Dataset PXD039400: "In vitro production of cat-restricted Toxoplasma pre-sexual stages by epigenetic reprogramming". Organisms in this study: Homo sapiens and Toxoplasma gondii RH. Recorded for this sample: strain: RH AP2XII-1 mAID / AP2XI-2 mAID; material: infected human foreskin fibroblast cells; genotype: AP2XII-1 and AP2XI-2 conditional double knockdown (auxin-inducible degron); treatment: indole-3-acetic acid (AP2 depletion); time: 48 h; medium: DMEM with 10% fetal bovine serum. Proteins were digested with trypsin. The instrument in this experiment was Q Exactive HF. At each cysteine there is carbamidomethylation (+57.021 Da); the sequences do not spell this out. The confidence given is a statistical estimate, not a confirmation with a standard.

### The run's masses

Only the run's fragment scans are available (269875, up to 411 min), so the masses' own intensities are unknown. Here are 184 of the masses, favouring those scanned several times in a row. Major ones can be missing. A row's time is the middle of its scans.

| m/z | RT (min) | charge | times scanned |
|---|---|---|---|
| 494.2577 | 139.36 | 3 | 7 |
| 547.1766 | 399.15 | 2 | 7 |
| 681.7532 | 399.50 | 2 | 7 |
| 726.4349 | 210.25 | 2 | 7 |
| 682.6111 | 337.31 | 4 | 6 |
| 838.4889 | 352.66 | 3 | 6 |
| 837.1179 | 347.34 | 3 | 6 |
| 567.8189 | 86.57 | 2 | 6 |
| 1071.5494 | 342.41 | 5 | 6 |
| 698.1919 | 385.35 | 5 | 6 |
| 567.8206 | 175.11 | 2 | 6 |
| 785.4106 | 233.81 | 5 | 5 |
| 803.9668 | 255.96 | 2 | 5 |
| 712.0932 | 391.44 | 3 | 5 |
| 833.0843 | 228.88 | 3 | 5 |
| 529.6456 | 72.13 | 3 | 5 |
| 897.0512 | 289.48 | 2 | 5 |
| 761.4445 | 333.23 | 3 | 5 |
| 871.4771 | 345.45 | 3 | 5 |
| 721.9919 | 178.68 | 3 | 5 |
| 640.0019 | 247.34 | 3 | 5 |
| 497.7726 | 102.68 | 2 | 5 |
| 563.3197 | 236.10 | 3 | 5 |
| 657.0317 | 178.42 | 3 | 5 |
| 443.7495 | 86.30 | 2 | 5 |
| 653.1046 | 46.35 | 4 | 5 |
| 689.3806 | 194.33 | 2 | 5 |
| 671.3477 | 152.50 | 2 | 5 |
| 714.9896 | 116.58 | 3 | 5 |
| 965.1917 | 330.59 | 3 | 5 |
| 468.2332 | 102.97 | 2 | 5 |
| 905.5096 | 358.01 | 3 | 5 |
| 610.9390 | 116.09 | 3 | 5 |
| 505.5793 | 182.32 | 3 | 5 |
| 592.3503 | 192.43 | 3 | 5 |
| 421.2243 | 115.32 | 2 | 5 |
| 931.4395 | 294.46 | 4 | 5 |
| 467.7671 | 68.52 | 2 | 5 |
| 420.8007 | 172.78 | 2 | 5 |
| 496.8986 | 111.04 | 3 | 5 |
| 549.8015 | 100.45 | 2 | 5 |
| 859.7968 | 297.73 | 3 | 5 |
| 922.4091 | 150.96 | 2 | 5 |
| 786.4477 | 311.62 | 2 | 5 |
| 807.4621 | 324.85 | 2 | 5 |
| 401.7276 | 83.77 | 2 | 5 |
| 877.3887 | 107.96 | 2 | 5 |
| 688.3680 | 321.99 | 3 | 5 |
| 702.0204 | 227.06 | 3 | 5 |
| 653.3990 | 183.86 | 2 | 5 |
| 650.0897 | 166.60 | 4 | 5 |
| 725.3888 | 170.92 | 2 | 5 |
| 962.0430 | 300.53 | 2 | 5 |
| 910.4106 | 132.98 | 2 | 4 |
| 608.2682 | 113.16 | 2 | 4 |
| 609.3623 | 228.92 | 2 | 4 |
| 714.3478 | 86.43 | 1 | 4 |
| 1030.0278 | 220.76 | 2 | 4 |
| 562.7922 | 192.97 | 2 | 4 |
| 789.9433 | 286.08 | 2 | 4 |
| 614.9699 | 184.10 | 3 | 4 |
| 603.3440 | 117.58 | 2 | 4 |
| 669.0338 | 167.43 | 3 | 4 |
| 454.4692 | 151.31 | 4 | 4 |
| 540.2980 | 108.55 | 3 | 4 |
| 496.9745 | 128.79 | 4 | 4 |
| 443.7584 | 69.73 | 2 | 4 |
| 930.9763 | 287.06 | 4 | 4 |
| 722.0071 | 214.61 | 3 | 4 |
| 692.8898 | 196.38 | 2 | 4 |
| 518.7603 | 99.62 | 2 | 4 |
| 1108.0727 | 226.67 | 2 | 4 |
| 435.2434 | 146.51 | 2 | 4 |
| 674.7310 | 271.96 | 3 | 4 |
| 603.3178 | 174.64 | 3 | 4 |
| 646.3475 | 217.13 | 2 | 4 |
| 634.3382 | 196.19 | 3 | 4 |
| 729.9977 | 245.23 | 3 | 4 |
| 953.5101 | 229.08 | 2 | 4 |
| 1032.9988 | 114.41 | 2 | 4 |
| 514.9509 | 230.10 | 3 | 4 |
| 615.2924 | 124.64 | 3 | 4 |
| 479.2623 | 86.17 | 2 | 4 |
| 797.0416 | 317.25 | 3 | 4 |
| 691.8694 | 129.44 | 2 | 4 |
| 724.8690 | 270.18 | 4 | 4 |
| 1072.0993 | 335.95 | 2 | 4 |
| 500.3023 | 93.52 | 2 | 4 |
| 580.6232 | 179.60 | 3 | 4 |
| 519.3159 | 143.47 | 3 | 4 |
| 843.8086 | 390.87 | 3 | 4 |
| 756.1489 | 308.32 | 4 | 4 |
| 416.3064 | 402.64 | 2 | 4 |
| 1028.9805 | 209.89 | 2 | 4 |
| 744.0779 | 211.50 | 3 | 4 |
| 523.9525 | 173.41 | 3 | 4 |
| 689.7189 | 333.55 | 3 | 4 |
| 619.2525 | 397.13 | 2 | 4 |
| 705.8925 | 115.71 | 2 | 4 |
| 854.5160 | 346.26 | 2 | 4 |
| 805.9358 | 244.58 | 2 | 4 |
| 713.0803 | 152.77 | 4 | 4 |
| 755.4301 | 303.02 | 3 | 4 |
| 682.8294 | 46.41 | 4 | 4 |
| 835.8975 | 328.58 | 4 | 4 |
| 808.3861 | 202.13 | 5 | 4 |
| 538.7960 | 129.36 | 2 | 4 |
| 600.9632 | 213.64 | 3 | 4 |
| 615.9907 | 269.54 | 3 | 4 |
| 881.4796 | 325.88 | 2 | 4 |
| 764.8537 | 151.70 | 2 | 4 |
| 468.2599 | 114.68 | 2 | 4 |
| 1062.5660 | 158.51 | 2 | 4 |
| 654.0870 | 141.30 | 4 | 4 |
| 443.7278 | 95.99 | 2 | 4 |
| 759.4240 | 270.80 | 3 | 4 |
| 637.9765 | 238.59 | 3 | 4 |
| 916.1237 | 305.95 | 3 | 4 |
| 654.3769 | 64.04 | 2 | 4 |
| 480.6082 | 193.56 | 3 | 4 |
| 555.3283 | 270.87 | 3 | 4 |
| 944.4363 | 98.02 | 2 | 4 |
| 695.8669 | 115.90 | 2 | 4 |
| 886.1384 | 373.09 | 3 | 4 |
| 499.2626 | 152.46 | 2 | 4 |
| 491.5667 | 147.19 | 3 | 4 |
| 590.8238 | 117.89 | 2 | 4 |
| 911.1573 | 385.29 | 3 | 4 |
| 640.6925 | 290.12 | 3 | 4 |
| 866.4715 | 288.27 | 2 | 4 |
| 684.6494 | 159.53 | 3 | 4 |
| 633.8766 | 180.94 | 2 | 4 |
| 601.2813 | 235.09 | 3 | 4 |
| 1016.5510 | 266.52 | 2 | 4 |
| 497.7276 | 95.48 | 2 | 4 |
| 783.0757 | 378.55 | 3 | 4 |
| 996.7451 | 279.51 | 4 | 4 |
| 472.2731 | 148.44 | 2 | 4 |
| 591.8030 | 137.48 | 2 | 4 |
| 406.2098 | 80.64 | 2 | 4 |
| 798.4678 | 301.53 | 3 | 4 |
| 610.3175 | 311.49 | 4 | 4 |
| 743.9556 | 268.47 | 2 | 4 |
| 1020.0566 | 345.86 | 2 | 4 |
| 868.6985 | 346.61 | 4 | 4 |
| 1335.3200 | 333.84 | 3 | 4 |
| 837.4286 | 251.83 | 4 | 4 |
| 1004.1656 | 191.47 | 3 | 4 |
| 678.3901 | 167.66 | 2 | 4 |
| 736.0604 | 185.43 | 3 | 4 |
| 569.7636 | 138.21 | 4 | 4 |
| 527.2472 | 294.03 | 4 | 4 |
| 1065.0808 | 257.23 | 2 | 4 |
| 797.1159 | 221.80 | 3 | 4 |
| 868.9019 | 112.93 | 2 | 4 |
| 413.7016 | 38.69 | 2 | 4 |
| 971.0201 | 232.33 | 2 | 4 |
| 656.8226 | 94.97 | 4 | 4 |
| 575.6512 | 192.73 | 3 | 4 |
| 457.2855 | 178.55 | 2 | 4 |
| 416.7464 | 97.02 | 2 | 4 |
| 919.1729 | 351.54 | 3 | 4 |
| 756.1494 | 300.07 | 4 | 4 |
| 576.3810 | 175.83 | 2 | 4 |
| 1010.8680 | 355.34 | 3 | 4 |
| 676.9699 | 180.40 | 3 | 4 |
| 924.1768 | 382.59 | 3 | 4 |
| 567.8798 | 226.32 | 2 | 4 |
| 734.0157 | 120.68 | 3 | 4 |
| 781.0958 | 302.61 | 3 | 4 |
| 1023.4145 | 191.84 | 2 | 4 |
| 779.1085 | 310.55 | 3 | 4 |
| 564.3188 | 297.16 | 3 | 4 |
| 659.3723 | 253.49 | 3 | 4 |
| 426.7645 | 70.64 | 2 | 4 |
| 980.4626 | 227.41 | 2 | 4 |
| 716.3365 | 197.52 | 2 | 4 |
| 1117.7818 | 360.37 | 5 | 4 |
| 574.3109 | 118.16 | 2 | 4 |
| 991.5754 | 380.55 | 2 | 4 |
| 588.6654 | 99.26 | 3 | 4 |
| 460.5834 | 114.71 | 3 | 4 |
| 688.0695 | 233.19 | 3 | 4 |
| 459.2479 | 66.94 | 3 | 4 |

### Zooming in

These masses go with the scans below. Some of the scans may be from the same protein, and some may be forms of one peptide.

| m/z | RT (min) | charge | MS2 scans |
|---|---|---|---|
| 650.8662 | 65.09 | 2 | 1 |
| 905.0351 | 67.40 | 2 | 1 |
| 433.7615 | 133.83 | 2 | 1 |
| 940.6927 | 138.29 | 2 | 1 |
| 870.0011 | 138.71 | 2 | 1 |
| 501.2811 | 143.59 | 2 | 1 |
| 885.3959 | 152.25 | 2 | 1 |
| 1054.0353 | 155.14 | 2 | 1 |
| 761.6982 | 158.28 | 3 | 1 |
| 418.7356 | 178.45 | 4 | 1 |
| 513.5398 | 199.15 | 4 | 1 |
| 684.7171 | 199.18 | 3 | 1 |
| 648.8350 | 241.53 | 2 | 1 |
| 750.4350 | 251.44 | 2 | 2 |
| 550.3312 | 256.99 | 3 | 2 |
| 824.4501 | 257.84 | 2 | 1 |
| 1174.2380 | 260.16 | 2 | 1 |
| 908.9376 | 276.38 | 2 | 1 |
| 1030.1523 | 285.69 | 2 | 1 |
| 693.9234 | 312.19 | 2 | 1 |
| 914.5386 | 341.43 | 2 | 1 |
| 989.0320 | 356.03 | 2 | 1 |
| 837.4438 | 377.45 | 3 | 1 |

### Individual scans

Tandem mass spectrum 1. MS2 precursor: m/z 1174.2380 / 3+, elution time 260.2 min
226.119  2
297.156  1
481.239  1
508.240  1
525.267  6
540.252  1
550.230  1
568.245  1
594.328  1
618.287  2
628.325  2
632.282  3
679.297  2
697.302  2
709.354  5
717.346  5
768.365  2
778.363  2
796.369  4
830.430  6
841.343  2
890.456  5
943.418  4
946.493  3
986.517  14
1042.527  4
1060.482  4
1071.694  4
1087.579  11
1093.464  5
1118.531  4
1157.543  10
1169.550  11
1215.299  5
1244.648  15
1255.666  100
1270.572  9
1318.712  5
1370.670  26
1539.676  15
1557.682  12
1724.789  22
Peak labels: 618.287 (y5); 717.346 (y6); 830.430 (y7); 986.517 (y9); 1087.579 (y10); 1255.666 (y12); 628.325 (y12(2+)); 1370.670 (y13); 890.456 (y17(2+)); 568.245 (b5); 697.302 (b6); 796.369 (b7); 943.418 (b8); 1157.543 (b10); 1557.682 (b14); 550.230 (b5-H2O); 778.363 (b7-H2O); 1539.676 (b14-H2O); 540.252 (a5); 768.365 (a7); 226.119 (PQ internal); 297.156 (PQA internal); 481.239 (PSPQA internal)
Best candidate: EGPHFEVFVDDLGDPSPQALDPATGVLVQEGER
Est. probability: 90%

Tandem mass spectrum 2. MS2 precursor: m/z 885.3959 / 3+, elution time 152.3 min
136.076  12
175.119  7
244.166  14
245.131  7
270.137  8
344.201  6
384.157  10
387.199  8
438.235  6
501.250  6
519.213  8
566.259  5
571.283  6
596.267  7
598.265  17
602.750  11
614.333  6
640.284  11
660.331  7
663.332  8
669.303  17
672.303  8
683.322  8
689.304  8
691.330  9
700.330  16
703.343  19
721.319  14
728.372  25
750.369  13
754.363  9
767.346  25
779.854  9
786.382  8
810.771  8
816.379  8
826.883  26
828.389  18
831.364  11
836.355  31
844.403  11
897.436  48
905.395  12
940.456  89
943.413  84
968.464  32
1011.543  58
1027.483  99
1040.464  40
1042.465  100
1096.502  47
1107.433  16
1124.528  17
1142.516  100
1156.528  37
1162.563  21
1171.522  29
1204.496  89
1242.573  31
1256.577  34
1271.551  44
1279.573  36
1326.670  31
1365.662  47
Peak labels: 244.166 (y2); 750.369 (y6); 897.436 (y7); 968.464 (y8); 387.199 (b3); 571.283 (b5); 700.330 (b6); 828.389 (b7); 943.413 (b8); 1171.522 (b10); 1242.573 (b11); 905.395 (y16-NH3(2+)); 136.076 (imm Y)
Best candidate: RTEPSEQDVEAEDAEAFEDYVPK
Est. probability: 99%
Probably mixed in: GSEDGKFDFLYDHDSPDNIYYR [z=3] - 175.119 (y1); 501.250 (y3); 614.333 (y4); 721.319 (b7); 728.372 (y5); 940.456 (y7); 1027.483 (y8); 1096.502 (b10); 1142.516 (y9); 1279.573 (y10)

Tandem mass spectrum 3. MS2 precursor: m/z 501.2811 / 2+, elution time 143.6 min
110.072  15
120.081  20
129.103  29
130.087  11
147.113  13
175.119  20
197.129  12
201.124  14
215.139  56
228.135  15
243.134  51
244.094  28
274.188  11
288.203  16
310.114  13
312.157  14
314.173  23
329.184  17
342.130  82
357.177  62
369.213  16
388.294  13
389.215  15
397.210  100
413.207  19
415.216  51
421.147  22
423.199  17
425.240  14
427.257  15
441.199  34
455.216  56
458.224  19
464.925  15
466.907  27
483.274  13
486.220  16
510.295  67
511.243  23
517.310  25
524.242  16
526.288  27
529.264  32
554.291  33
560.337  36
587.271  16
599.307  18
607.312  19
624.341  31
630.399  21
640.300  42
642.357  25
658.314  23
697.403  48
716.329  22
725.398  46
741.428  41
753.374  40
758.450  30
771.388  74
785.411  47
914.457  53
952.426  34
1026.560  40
Peak labels: 243.134 (b2); 314.173 (b3); 415.216 (b4); 642.357 (b6); 771.388 (b7); 741.428 (y7-H2O); 397.210 (b4-H2O); 510.295 (b5-H2O); 624.341 (b6-H2O); 753.374 (b7-H2O); 215.139 (a2); 329.184 (TIN internal); 357.177 (INE internal); 458.224 (TINE internal)
Best candidate: LEATINELV
Est. probability: 55%

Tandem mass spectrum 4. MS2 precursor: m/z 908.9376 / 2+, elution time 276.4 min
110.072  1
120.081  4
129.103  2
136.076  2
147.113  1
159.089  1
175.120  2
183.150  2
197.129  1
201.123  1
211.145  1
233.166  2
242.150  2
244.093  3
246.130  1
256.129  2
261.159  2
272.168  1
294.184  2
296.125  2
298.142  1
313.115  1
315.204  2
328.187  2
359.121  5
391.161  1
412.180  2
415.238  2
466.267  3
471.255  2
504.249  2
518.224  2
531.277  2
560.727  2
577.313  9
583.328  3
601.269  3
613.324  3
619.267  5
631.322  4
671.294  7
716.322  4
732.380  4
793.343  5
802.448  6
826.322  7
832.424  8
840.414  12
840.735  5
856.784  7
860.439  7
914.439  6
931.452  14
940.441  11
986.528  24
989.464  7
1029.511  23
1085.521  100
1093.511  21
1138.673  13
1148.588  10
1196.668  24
Peak labels: -
Best candidate: unknown

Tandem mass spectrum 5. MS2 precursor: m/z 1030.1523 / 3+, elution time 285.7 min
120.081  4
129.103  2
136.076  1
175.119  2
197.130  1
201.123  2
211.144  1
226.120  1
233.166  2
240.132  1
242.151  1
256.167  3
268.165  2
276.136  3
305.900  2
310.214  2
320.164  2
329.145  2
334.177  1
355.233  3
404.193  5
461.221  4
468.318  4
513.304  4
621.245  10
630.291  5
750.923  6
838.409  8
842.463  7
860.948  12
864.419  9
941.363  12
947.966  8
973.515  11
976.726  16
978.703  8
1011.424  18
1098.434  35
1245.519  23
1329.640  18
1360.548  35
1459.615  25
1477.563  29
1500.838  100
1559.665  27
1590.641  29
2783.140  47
Peak labels: 404.193 (y3); 461.221 (y4); 621.245 (y5); 1011.424 (y8); 1098.434 (y9); 1245.519 (y10); 1360.548 (y11); 1459.615 (y12); 320.164 (b3); 129.103 (y1-H2O); 630.291 (b6-H2O); 120.081 (imm F)
Best candidate: TAFQEALDAAGDKLVVVDFSATW(diox)CGPCK
Est. probability: 40%

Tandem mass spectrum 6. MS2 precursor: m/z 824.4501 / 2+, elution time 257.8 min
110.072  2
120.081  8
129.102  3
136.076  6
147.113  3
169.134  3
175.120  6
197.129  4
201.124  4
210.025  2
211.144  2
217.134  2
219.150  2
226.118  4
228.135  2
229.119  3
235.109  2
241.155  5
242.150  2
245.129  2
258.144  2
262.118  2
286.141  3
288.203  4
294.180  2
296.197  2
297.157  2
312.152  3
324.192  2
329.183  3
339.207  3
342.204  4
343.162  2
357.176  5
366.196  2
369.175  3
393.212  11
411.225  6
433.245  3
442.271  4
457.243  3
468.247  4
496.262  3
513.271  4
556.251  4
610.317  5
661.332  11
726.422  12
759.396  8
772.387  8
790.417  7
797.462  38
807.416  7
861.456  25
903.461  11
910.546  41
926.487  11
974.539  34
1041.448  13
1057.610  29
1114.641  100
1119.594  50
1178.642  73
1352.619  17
Peak labels: 175.120 (y1); 288.203 (y2); 790.417 (y6); 861.456 (y7); 974.539 (y8); 1178.642 (y10); 357.176 (b4); 726.422 (y6-CH4SO); 797.462 (y7-CH4SO); 910.546 (y8-CH4SO); 1057.610 (y9-CH4SO); 1114.641 (y10-CH4SO); 759.396 (y14-NH3(2+)); 329.183 (a4); 228.135 (GLG internal); 286.141 (DGL internal); 343.162 (DGLG internal); 120.081 (imm F)
Best candidate: LADGLGFLAM(ox)NLQLR
Est. probability: 99%

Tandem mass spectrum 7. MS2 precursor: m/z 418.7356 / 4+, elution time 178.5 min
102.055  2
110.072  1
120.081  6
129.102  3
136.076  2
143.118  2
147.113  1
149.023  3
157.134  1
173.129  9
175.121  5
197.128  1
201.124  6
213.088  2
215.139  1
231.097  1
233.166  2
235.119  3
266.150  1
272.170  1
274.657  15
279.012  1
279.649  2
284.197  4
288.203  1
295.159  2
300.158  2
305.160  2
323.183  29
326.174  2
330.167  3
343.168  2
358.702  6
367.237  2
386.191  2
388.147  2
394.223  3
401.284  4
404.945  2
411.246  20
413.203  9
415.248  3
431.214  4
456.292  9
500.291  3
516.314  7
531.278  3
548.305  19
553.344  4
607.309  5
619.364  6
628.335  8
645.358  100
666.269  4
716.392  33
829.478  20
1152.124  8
Peak labels: 175.121 (y1); 411.246 (y3); 548.305 (y4); 274.657 (y4(2+)); 645.358 (y5); 323.183 (y5(2+)); 716.392 (y6); 358.702 (y6(2+)); 829.478 (y7); 415.248 (y7(2+)); 500.291 (y9(2+)); 201.124 (b2); 330.167 (b3); 431.214 (b4); 394.223 (y3-NH3); 531.278 (y4-NH3); 628.335 (y5-NH3); 413.203 (b4-H2O); 173.129 (a2); 197.128 (TL-H2O internal); 213.088 (ET-H2O internal); 215.139 (TL internal); 231.097 (ET internal); 235.119 (PH internal); 284.197 (GLL internal); 300.158 (LEG internal); 102.055 (imm E); 110.072 (imm H)
Best candidate: SLETLEGLLAPHHVR
Est. probability: 99%

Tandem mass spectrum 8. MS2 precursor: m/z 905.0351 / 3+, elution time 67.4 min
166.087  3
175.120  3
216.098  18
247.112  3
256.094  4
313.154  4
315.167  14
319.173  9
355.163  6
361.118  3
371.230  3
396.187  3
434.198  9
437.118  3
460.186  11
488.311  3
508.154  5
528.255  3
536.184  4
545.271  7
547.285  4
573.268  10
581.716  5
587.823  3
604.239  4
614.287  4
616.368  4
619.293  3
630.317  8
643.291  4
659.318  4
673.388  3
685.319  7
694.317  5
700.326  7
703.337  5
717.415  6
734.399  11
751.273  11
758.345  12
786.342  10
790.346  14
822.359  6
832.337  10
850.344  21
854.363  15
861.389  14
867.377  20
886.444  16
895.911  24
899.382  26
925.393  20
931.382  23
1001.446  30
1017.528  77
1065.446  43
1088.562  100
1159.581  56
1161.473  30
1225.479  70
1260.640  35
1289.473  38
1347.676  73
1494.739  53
Peak labels: -
Best candidate: unknown

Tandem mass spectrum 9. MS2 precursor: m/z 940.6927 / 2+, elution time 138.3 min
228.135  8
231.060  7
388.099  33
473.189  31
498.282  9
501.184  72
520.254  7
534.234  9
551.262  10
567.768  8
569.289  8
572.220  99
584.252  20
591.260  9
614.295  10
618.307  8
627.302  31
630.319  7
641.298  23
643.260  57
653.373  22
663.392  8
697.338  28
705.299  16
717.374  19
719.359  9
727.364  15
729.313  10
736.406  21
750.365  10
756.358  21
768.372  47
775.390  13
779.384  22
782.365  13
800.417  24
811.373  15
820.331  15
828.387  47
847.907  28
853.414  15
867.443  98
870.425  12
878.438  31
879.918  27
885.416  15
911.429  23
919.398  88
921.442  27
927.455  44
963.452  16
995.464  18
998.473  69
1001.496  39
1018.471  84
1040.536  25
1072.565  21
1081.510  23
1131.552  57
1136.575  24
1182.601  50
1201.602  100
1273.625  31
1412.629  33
Peak labels: -
Best candidate: none found

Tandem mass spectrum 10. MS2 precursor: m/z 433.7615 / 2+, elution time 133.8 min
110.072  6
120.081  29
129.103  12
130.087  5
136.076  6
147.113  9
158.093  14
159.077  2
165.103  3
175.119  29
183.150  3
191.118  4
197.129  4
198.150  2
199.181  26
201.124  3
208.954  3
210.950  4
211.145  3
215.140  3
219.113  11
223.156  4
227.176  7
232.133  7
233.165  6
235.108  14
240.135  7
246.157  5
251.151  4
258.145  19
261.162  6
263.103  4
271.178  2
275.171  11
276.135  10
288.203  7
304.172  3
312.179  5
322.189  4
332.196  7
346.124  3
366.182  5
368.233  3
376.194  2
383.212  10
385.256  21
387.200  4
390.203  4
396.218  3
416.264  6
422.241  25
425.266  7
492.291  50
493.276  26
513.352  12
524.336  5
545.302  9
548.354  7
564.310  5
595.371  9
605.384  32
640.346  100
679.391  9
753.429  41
Peak labels: 147.113 (y1); 275.171 (y2); 422.241 (y3); 493.276 (y4); 640.346 (y5); 753.429 (y6); 227.176 (b2); 129.103 (y1-H2O); 130.087 (y1-NH3); 258.145 (y2-NH3); 199.181 (a2); 191.118 (FA-CO internal); 219.113 (FA internal); 233.165 (LF-CO internal); 261.162 (LF internal); 276.135 (FQ internal); 332.196 (LFA internal); 366.182 (FAF internal); 120.081 (imm F)
Best candidate: LLFAFQK
Est. probability: 99%

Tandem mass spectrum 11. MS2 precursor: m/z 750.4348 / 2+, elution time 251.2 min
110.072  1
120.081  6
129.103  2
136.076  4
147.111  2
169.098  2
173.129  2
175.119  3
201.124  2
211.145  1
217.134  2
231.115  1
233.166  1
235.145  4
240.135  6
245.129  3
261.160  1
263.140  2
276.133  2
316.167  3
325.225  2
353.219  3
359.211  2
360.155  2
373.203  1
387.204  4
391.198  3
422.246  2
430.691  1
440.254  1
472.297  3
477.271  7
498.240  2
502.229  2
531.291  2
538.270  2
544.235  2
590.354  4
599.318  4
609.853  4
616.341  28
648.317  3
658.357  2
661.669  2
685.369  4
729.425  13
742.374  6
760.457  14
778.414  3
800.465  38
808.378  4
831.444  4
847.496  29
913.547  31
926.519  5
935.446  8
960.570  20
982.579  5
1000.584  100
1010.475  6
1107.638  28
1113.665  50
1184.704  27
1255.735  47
Peak labels: 175.119 (y1); 616.341 (y6); 729.425 (y7); 800.465 (y8); 913.547 (y9); 1000.584 (y10); 1113.665 (y11); 1184.704 (y12); 1255.735 (y13); 245.129 (b2); 316.167 (b3); 387.204 (b4); 599.318 (y6-NH3); 982.579 (y10-H2O); 217.134 (a2); 359.211 (a4); 169.098 (PA internal); 173.129 (LS-CO internal); 201.124 (LS internal); 211.145 (LP internal); 240.135 (PAA internal); 353.219 (PAAL internal); 440.254 (PAALS internal); 120.081 (imm F)
Best candidate: FPAALSLALPSLSGR
Est. probability: 99%

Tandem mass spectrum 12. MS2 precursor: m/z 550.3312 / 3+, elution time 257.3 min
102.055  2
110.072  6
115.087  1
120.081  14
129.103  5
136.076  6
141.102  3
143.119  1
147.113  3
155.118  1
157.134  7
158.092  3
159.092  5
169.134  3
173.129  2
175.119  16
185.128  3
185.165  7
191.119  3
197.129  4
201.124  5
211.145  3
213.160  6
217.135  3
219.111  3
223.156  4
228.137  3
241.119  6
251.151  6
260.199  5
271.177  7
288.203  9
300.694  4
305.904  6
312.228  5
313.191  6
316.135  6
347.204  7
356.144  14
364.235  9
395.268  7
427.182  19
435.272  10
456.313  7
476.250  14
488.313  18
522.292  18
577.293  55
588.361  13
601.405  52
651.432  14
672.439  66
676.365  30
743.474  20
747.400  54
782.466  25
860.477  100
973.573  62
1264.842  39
Peak labels: 175.119 (y1); 347.204 (y3); 476.250 (y4); 577.293 (y5); 676.365 (y6); 747.400 (y7); 860.477 (y8); 973.573 (y9); 185.128 (b2); 313.191 (b3); 158.092 (y1-NH3); 157.134 (a2); 173.129 (VT-CO internal); 201.124 (VT internal); 223.156 (LH-CO internal); 251.151 (LH internal); 364.235 (ILH internal); 435.272 (HLLA internal); 102.055 (imm E); 110.072 (imm H)
Best candidate: ALQILHLLAVTEATR
Est. probability: 99%

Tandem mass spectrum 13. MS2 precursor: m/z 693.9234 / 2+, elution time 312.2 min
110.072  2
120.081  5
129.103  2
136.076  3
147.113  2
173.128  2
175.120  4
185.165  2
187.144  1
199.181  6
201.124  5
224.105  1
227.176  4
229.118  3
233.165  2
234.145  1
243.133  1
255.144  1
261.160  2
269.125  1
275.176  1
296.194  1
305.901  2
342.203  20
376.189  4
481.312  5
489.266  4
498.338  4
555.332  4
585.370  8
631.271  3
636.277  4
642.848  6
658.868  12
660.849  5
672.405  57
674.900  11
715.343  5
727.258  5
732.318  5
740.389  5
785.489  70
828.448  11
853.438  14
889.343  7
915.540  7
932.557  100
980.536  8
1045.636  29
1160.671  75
Peak labels: 175.120 (y1); 498.338 (y4); 585.370 (y5); 672.405 (y6); 785.489 (y7); 932.557 (y8); 1045.636 (y9); 1160.671 (y10); 227.176 (b2); 342.203 (b3); 481.312 (y4-NH3); 915.540 (y8-NH3); 199.181 (a2); 173.128 (LS-CO internal); 201.124 (LS internal); 229.118 (LD internal); 233.165 (LF-CO internal); 261.160 (LF internal); 376.189 (DLF internal); 120.081 (imm F)
Best candidate: LLDLFLSSPLLR
Est. probability: 99%

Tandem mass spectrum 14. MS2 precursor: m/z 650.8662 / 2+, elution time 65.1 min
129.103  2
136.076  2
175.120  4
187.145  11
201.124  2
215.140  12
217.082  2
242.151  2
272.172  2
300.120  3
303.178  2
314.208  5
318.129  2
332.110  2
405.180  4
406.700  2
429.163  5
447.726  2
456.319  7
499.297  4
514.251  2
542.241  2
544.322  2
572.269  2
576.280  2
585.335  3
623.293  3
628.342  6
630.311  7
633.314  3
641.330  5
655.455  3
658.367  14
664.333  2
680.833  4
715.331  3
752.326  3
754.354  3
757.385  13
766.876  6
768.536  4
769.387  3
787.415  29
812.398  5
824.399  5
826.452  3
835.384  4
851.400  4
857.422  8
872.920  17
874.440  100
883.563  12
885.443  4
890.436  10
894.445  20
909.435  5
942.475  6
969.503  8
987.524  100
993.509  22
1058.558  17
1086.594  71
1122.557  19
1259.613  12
Peak labels: 175.120 (y1); 303.178 (y2); 544.322 (y4); 658.367 (y5); 787.415 (y6); 874.440 (y7); 987.524 (y8); 1086.594 (y9); 215.140 (b2); 314.208 (b3); 857.422 (y7-NH3); 187.145 (a2); 201.124 (LS internal); 217.082 (SE internal); 242.151 (QI internal)
Best candidate: TLVLSENQIQR
Est. probability: 99%
Probably mixed in: SGSSPSEDLPDATTHEVHEEINPR [z=4] - 272.172 (y2); 499.297 (y4); 628.342 (y5); 757.385 (y6); 894.445 (y7); 993.509 (y8); 1122.557 (y9); 1259.613 (y10)

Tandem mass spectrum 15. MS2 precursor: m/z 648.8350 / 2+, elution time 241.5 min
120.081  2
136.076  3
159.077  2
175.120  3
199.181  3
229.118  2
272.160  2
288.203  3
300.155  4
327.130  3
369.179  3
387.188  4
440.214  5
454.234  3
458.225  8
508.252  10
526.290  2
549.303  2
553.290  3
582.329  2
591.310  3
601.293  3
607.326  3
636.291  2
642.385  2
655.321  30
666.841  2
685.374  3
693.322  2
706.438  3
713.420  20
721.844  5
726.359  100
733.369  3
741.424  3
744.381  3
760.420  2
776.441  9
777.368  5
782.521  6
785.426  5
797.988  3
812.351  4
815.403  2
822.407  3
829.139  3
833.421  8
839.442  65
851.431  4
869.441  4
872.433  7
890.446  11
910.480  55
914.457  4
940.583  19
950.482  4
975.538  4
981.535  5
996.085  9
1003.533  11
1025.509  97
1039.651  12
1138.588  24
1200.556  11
Peak labels: 175.120 (y1); 508.252 (y4); 655.321 (y5); 726.359 (y6); 839.442 (y7); 910.480 (y8); 1025.509 (y9); 1138.588 (y10); 159.077 (b2); 272.160 (b3); 387.188 (b4); 458.225 (b5); 369.179 (b4-H2O); 440.214 (b5-H2O); 229.118 (LD internal); 300.155 (ALD internal); 120.081 (imm F)
Best candidate: SALDAIAFFADR
Est. probability: 99%

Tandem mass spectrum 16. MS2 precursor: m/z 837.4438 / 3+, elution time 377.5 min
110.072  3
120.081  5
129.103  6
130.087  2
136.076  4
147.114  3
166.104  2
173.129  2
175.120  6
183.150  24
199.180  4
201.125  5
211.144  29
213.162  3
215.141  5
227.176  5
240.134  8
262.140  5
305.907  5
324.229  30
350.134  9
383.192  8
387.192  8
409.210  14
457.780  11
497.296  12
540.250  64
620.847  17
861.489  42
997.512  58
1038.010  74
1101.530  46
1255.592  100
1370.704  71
Peak labels: 147.114 (y1); 262.140 (y2); 409.210 (y3); 540.250 (y4); 997.512 (y9); 1255.592 (y11); 211.144 (b2); 324.229 (b3); 129.103 (y1-H2O); 130.087 (y1-NH3); 183.150 (a2); 173.129 (VT-CO internal); 199.180 (IL-CO internal); 201.125 (VT internal); 227.176 (IL internal); 350.134 (YGE internal); 387.192 (ESAV internal); 120.081 (imm F); 136.076 (imm Y)
Best candidate: IPILYGEVEKLEESAVTVMFDK
Est. probability: 90%

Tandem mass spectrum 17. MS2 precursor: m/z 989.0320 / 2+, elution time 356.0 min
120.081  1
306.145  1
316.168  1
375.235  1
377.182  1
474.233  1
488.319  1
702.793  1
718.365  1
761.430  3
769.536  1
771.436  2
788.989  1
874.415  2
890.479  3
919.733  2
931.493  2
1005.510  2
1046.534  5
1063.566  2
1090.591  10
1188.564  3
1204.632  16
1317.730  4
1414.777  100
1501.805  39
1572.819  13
Peak labels: 375.235 (y3); 488.319 (y4); 761.430 (y6); 890.479 (y7); 1090.591 (y9); 1204.632 (y10); 1317.730 (y11); 1414.777 (y12); 1501.805 (y13); 1572.819 (y14); 316.168 (b3-H2O); 306.145 (SFA internal); 377.182 (SFAA internal); 120.081 (imm F)
Best candidate: VSFAASPLNSLECLILSR
Est. probability: 99%

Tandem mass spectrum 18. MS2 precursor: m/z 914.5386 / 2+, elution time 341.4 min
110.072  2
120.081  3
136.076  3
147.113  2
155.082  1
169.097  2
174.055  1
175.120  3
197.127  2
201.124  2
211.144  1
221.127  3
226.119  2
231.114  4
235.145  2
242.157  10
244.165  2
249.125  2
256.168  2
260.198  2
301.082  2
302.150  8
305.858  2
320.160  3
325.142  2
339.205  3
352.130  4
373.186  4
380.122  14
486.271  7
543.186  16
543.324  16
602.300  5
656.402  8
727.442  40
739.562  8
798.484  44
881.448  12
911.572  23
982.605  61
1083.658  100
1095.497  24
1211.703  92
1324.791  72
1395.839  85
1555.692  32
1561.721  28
Peak labels: 175.120 (y1); 543.324 (y5); 656.402 (y6); 727.442 (y7); 798.484 (y8); 911.572 (y9); 982.605 (y10); 1083.658 (y11); 1211.703 (y12); 1324.791 (y13); 1395.839 (y14); 249.125 (b2); 320.160 (b3); 231.114 (b2-H2O); 302.150 (b3-H2O); 486.271 (b5-H2O); 221.127 (a2); 201.124 (SL internal); 211.144 (LP internal); 256.168 (ALA internal); 120.081 (imm F)
Best candidate: FTALALQTALAALPSLAR
Est. probability: 99%

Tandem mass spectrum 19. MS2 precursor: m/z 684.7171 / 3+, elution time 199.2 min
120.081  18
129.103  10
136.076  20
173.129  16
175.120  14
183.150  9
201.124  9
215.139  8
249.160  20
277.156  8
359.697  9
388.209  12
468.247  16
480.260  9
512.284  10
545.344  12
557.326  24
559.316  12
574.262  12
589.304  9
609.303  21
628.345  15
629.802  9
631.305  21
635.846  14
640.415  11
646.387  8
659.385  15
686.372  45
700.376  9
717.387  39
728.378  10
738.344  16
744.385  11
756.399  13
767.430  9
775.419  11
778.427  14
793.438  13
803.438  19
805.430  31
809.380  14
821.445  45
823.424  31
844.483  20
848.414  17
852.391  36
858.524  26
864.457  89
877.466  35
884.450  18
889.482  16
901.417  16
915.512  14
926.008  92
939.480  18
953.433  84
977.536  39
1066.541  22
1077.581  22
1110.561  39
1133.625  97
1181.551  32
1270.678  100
Peak labels: 175.120 (y1); 545.344 (y4); 717.387 (y6); 864.457 (y7); 977.536 (y8); 1133.625 (y10); 1270.678 (y11); 635.846 (y11(2+)); 877.466 (y15(2+)); 926.008 (y16(2+)); 201.124 (b2); 700.376 (y6-NH3); 480.260 (y8-H2O(2+)); 173.129 (a2); 468.247 (PLEQ internal); 120.081 (imm F)
Best candidate: TVPLEQIHGVLFGDELKR via the M+1 peak
Est. probability: 99%

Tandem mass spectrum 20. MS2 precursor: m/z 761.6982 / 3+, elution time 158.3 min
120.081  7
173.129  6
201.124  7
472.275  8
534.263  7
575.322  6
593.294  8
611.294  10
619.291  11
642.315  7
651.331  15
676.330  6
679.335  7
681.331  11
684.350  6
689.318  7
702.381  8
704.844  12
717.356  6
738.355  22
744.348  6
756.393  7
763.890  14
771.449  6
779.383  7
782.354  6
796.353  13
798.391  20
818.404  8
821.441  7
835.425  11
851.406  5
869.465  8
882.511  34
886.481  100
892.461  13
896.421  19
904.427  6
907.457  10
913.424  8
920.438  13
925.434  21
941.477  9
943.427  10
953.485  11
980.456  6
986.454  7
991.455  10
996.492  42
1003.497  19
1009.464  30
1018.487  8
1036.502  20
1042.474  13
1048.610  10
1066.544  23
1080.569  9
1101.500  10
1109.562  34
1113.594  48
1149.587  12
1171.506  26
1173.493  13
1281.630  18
Peak labels: 651.331 (y7); 798.391 (y8); 913.424 (y9); 1042.474 (y10); 1171.506 (y11); 771.449 (b7); 886.481 (b8); 869.465 (b8-NH3); 851.406 (b15-H2O(2+)); 1009.464 (b19-H2O(2+)); 120.081 (imm F)
Best candidate: RPGLLSFDPEEEDFSSAASTK
Est. probability: 90%

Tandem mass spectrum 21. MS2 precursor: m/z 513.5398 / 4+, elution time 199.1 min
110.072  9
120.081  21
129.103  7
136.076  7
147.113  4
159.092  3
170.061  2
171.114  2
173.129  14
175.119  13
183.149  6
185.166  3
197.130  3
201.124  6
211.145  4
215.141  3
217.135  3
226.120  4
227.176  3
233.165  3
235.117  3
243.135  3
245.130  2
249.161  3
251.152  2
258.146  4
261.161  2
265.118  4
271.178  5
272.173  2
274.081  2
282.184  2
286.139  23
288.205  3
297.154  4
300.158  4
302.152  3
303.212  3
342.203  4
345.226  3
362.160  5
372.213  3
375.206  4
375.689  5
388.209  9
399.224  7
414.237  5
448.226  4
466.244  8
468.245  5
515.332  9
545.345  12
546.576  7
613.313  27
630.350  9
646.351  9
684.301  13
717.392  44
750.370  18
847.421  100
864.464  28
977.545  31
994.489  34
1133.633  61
Peak labels: 175.119 (y1); 303.212 (y2); 545.345 (y4); 717.392 (y6); 864.464 (y7); 977.545 (y8); 1133.633 (y10); 201.124 (b2); 173.129 (a2); 183.149 (PL-CO internal); 197.130 (VP internal); 211.145 (PL internal); 215.141 (LE-CO internal); 233.165 (LF-CO internal); 243.135 (LE internal); 251.152 (IH internal); 261.161 (LF internal); 468.245 (PLEQ internal); 110.072 (imm H); 120.081 (imm F)
Best candidate: TVPLEQIHGVLFGDELKR
Est. probability: 90%

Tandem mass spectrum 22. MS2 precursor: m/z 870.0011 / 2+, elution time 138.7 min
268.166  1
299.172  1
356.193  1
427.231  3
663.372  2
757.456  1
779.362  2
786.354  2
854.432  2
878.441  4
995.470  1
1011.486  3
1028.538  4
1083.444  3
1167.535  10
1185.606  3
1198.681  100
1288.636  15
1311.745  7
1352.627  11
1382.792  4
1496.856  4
Peak labels: 757.456 (y7); 1198.681 (y12); 1382.792 (y14); 1496.856 (y15); 356.193 (b3); 427.231 (b4); 299.172 (NAL internal)
Best candidate: LQNALPASSVSTALPIR via the M+1 peak
Est. probability: 90%

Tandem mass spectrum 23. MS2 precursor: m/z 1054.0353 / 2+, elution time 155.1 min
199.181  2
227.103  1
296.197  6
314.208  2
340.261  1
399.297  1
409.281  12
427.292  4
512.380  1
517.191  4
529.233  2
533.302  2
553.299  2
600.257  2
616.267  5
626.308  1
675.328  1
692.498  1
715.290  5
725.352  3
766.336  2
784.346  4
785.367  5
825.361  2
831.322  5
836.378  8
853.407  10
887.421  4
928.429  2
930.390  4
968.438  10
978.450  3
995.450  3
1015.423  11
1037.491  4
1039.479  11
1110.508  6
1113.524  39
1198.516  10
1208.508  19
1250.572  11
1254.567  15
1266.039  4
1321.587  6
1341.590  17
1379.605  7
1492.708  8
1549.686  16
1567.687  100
Peak labels: 553.299 (y5); 725.352 (y7); 853.407 (y8); 968.438 (y9); 1039.479 (y10); 1110.508 (y11); 1254.567 (y13); 1341.590 (y14); 1567.687 (y16); 784.346 (y16(2+)); 340.261 (b3); 427.292 (b4); 836.378 (y8-NH3); 1549.686 (y16-H2O); 409.281 (b4-H2O); 199.181 (a2); 399.297 (a4); 227.103 (PE internal); 296.197 (LLS-H2O internal); 314.208 (LLS internal)
Best candidate: LLLSIPESGSAADQGDTTFGK
Est. probability: 99%

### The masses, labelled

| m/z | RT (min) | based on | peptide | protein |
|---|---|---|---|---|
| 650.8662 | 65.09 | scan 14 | TLVLSENQIQR | Leucine rich repeat protein, putative (A0A0F7USU7) |
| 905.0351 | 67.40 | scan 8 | unknown | - |
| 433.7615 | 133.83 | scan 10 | LLFAFQK | Uncharacterized protein (A0A0F7UZD5) |
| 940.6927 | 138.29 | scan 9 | unknown | - |
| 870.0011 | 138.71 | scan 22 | LQNALPASSVSTALPIR via the M+1 peak | Uncharacterized protein (A0A0F7UZD5) |
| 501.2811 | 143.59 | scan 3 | LEATINELV (uncertain) | TXN, if the peptide is right |
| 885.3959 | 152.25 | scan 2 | RTEPSEQDVEAEDAEAFEDYVPK | Protein phosphatase 2C domain-containing protein (V4Z6F3) |
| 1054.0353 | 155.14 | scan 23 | LLLSIPESGSAADQGDTTFGK | Uncharacterized protein (A0A0F7UZD5) |
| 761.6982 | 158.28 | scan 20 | RPGLLSFDPEEEDFSSAASTK | Protein phosphatase 2C domain-containing protein (V4Z6F3) |
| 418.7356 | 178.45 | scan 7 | SLETLEGLLAPHHVR | Uncharacterized protein (A0A0F7UZD5) |
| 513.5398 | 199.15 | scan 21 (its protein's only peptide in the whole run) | TVPLEQIHGVLFGDELKR | IMC subcompartment protein ISP4 (A0A125YNG9) (rests on one peptide) |
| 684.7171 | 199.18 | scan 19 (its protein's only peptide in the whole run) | TVPLEQIHGVLFGDELKR via the M+1 peak | IMC subcompartment protein ISP4 (A0A125YNG9) (rests on one peptide) |
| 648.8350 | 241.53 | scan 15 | SALDAIAFFADR | Uncharacterized protein (A0A0F7UZD5) |
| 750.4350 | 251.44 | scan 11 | FPAALSLALPSLSGR | Uncharacterized protein (A0A0F7UZD5) |
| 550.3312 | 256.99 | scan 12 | ALQILHLLAVTEATR | Uncharacterized protein (A0A0F7UZD5) |
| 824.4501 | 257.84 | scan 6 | LADGLGFLAM(ox)NLQLR | Leucine rich repeat protein, putative (A0A0F7USU7) |
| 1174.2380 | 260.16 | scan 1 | EGPHFEVFVDDLGDPSPQALDPATGVLVQEGER | Uncharacterized protein (A0A0F7UZD5) |
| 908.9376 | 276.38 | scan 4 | unknown | - |
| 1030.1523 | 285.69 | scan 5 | TAFQEALDAAGDKLVVVDFSATW(diox)CGPCK (only a guess) | TXN, if the peptide is right |
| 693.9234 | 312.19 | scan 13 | LLDLFLSSPLLR | Uncharacterized protein (A0A0F7UZD5) |
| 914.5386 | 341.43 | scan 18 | FTALALQTALAALPSLAR | Uncharacterized protein (A0A0F7UZD5) |
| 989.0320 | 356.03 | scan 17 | VSFAASPLNSLECLILSR | Leucine rich repeat protein, putative (A0A0F7USU7) |
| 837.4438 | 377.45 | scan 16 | IPILYGEVEKLEESAVTVMFDK | MAT2B |

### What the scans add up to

- Scans 1, 7, 10, 11, 12, 13, 15, 18, 22 and 23: 10 peptides of Uncharacterized protein (BN1205_016390, A0A0F7UZD5, Toxoplasma gondii). These scans cover residues 2516-2532, 2891-2923, 2940-2954, 3101-3107, 3343-3360, 3407-3421, 3501-3521, 4034-4045, 4159-4173 and 4652-4663 of its 4674 residues.
- Scans 2 and 20: 2 peptides of Protein phosphatase 2C domain-containing protein (TGVEG_236260, V4Z6F3, Toxoplasma gondii). These scans cover residues 19-39 and 825-847 of its 886 residues.
- Scans 6, 14 and 17: 3 peptides of Leucine rich repeat protein, putative (BN1205_012900, A0A0F7USU7, Toxoplasma gondii). These scans cover residues 411-425 and 474-502 of its 774 residues.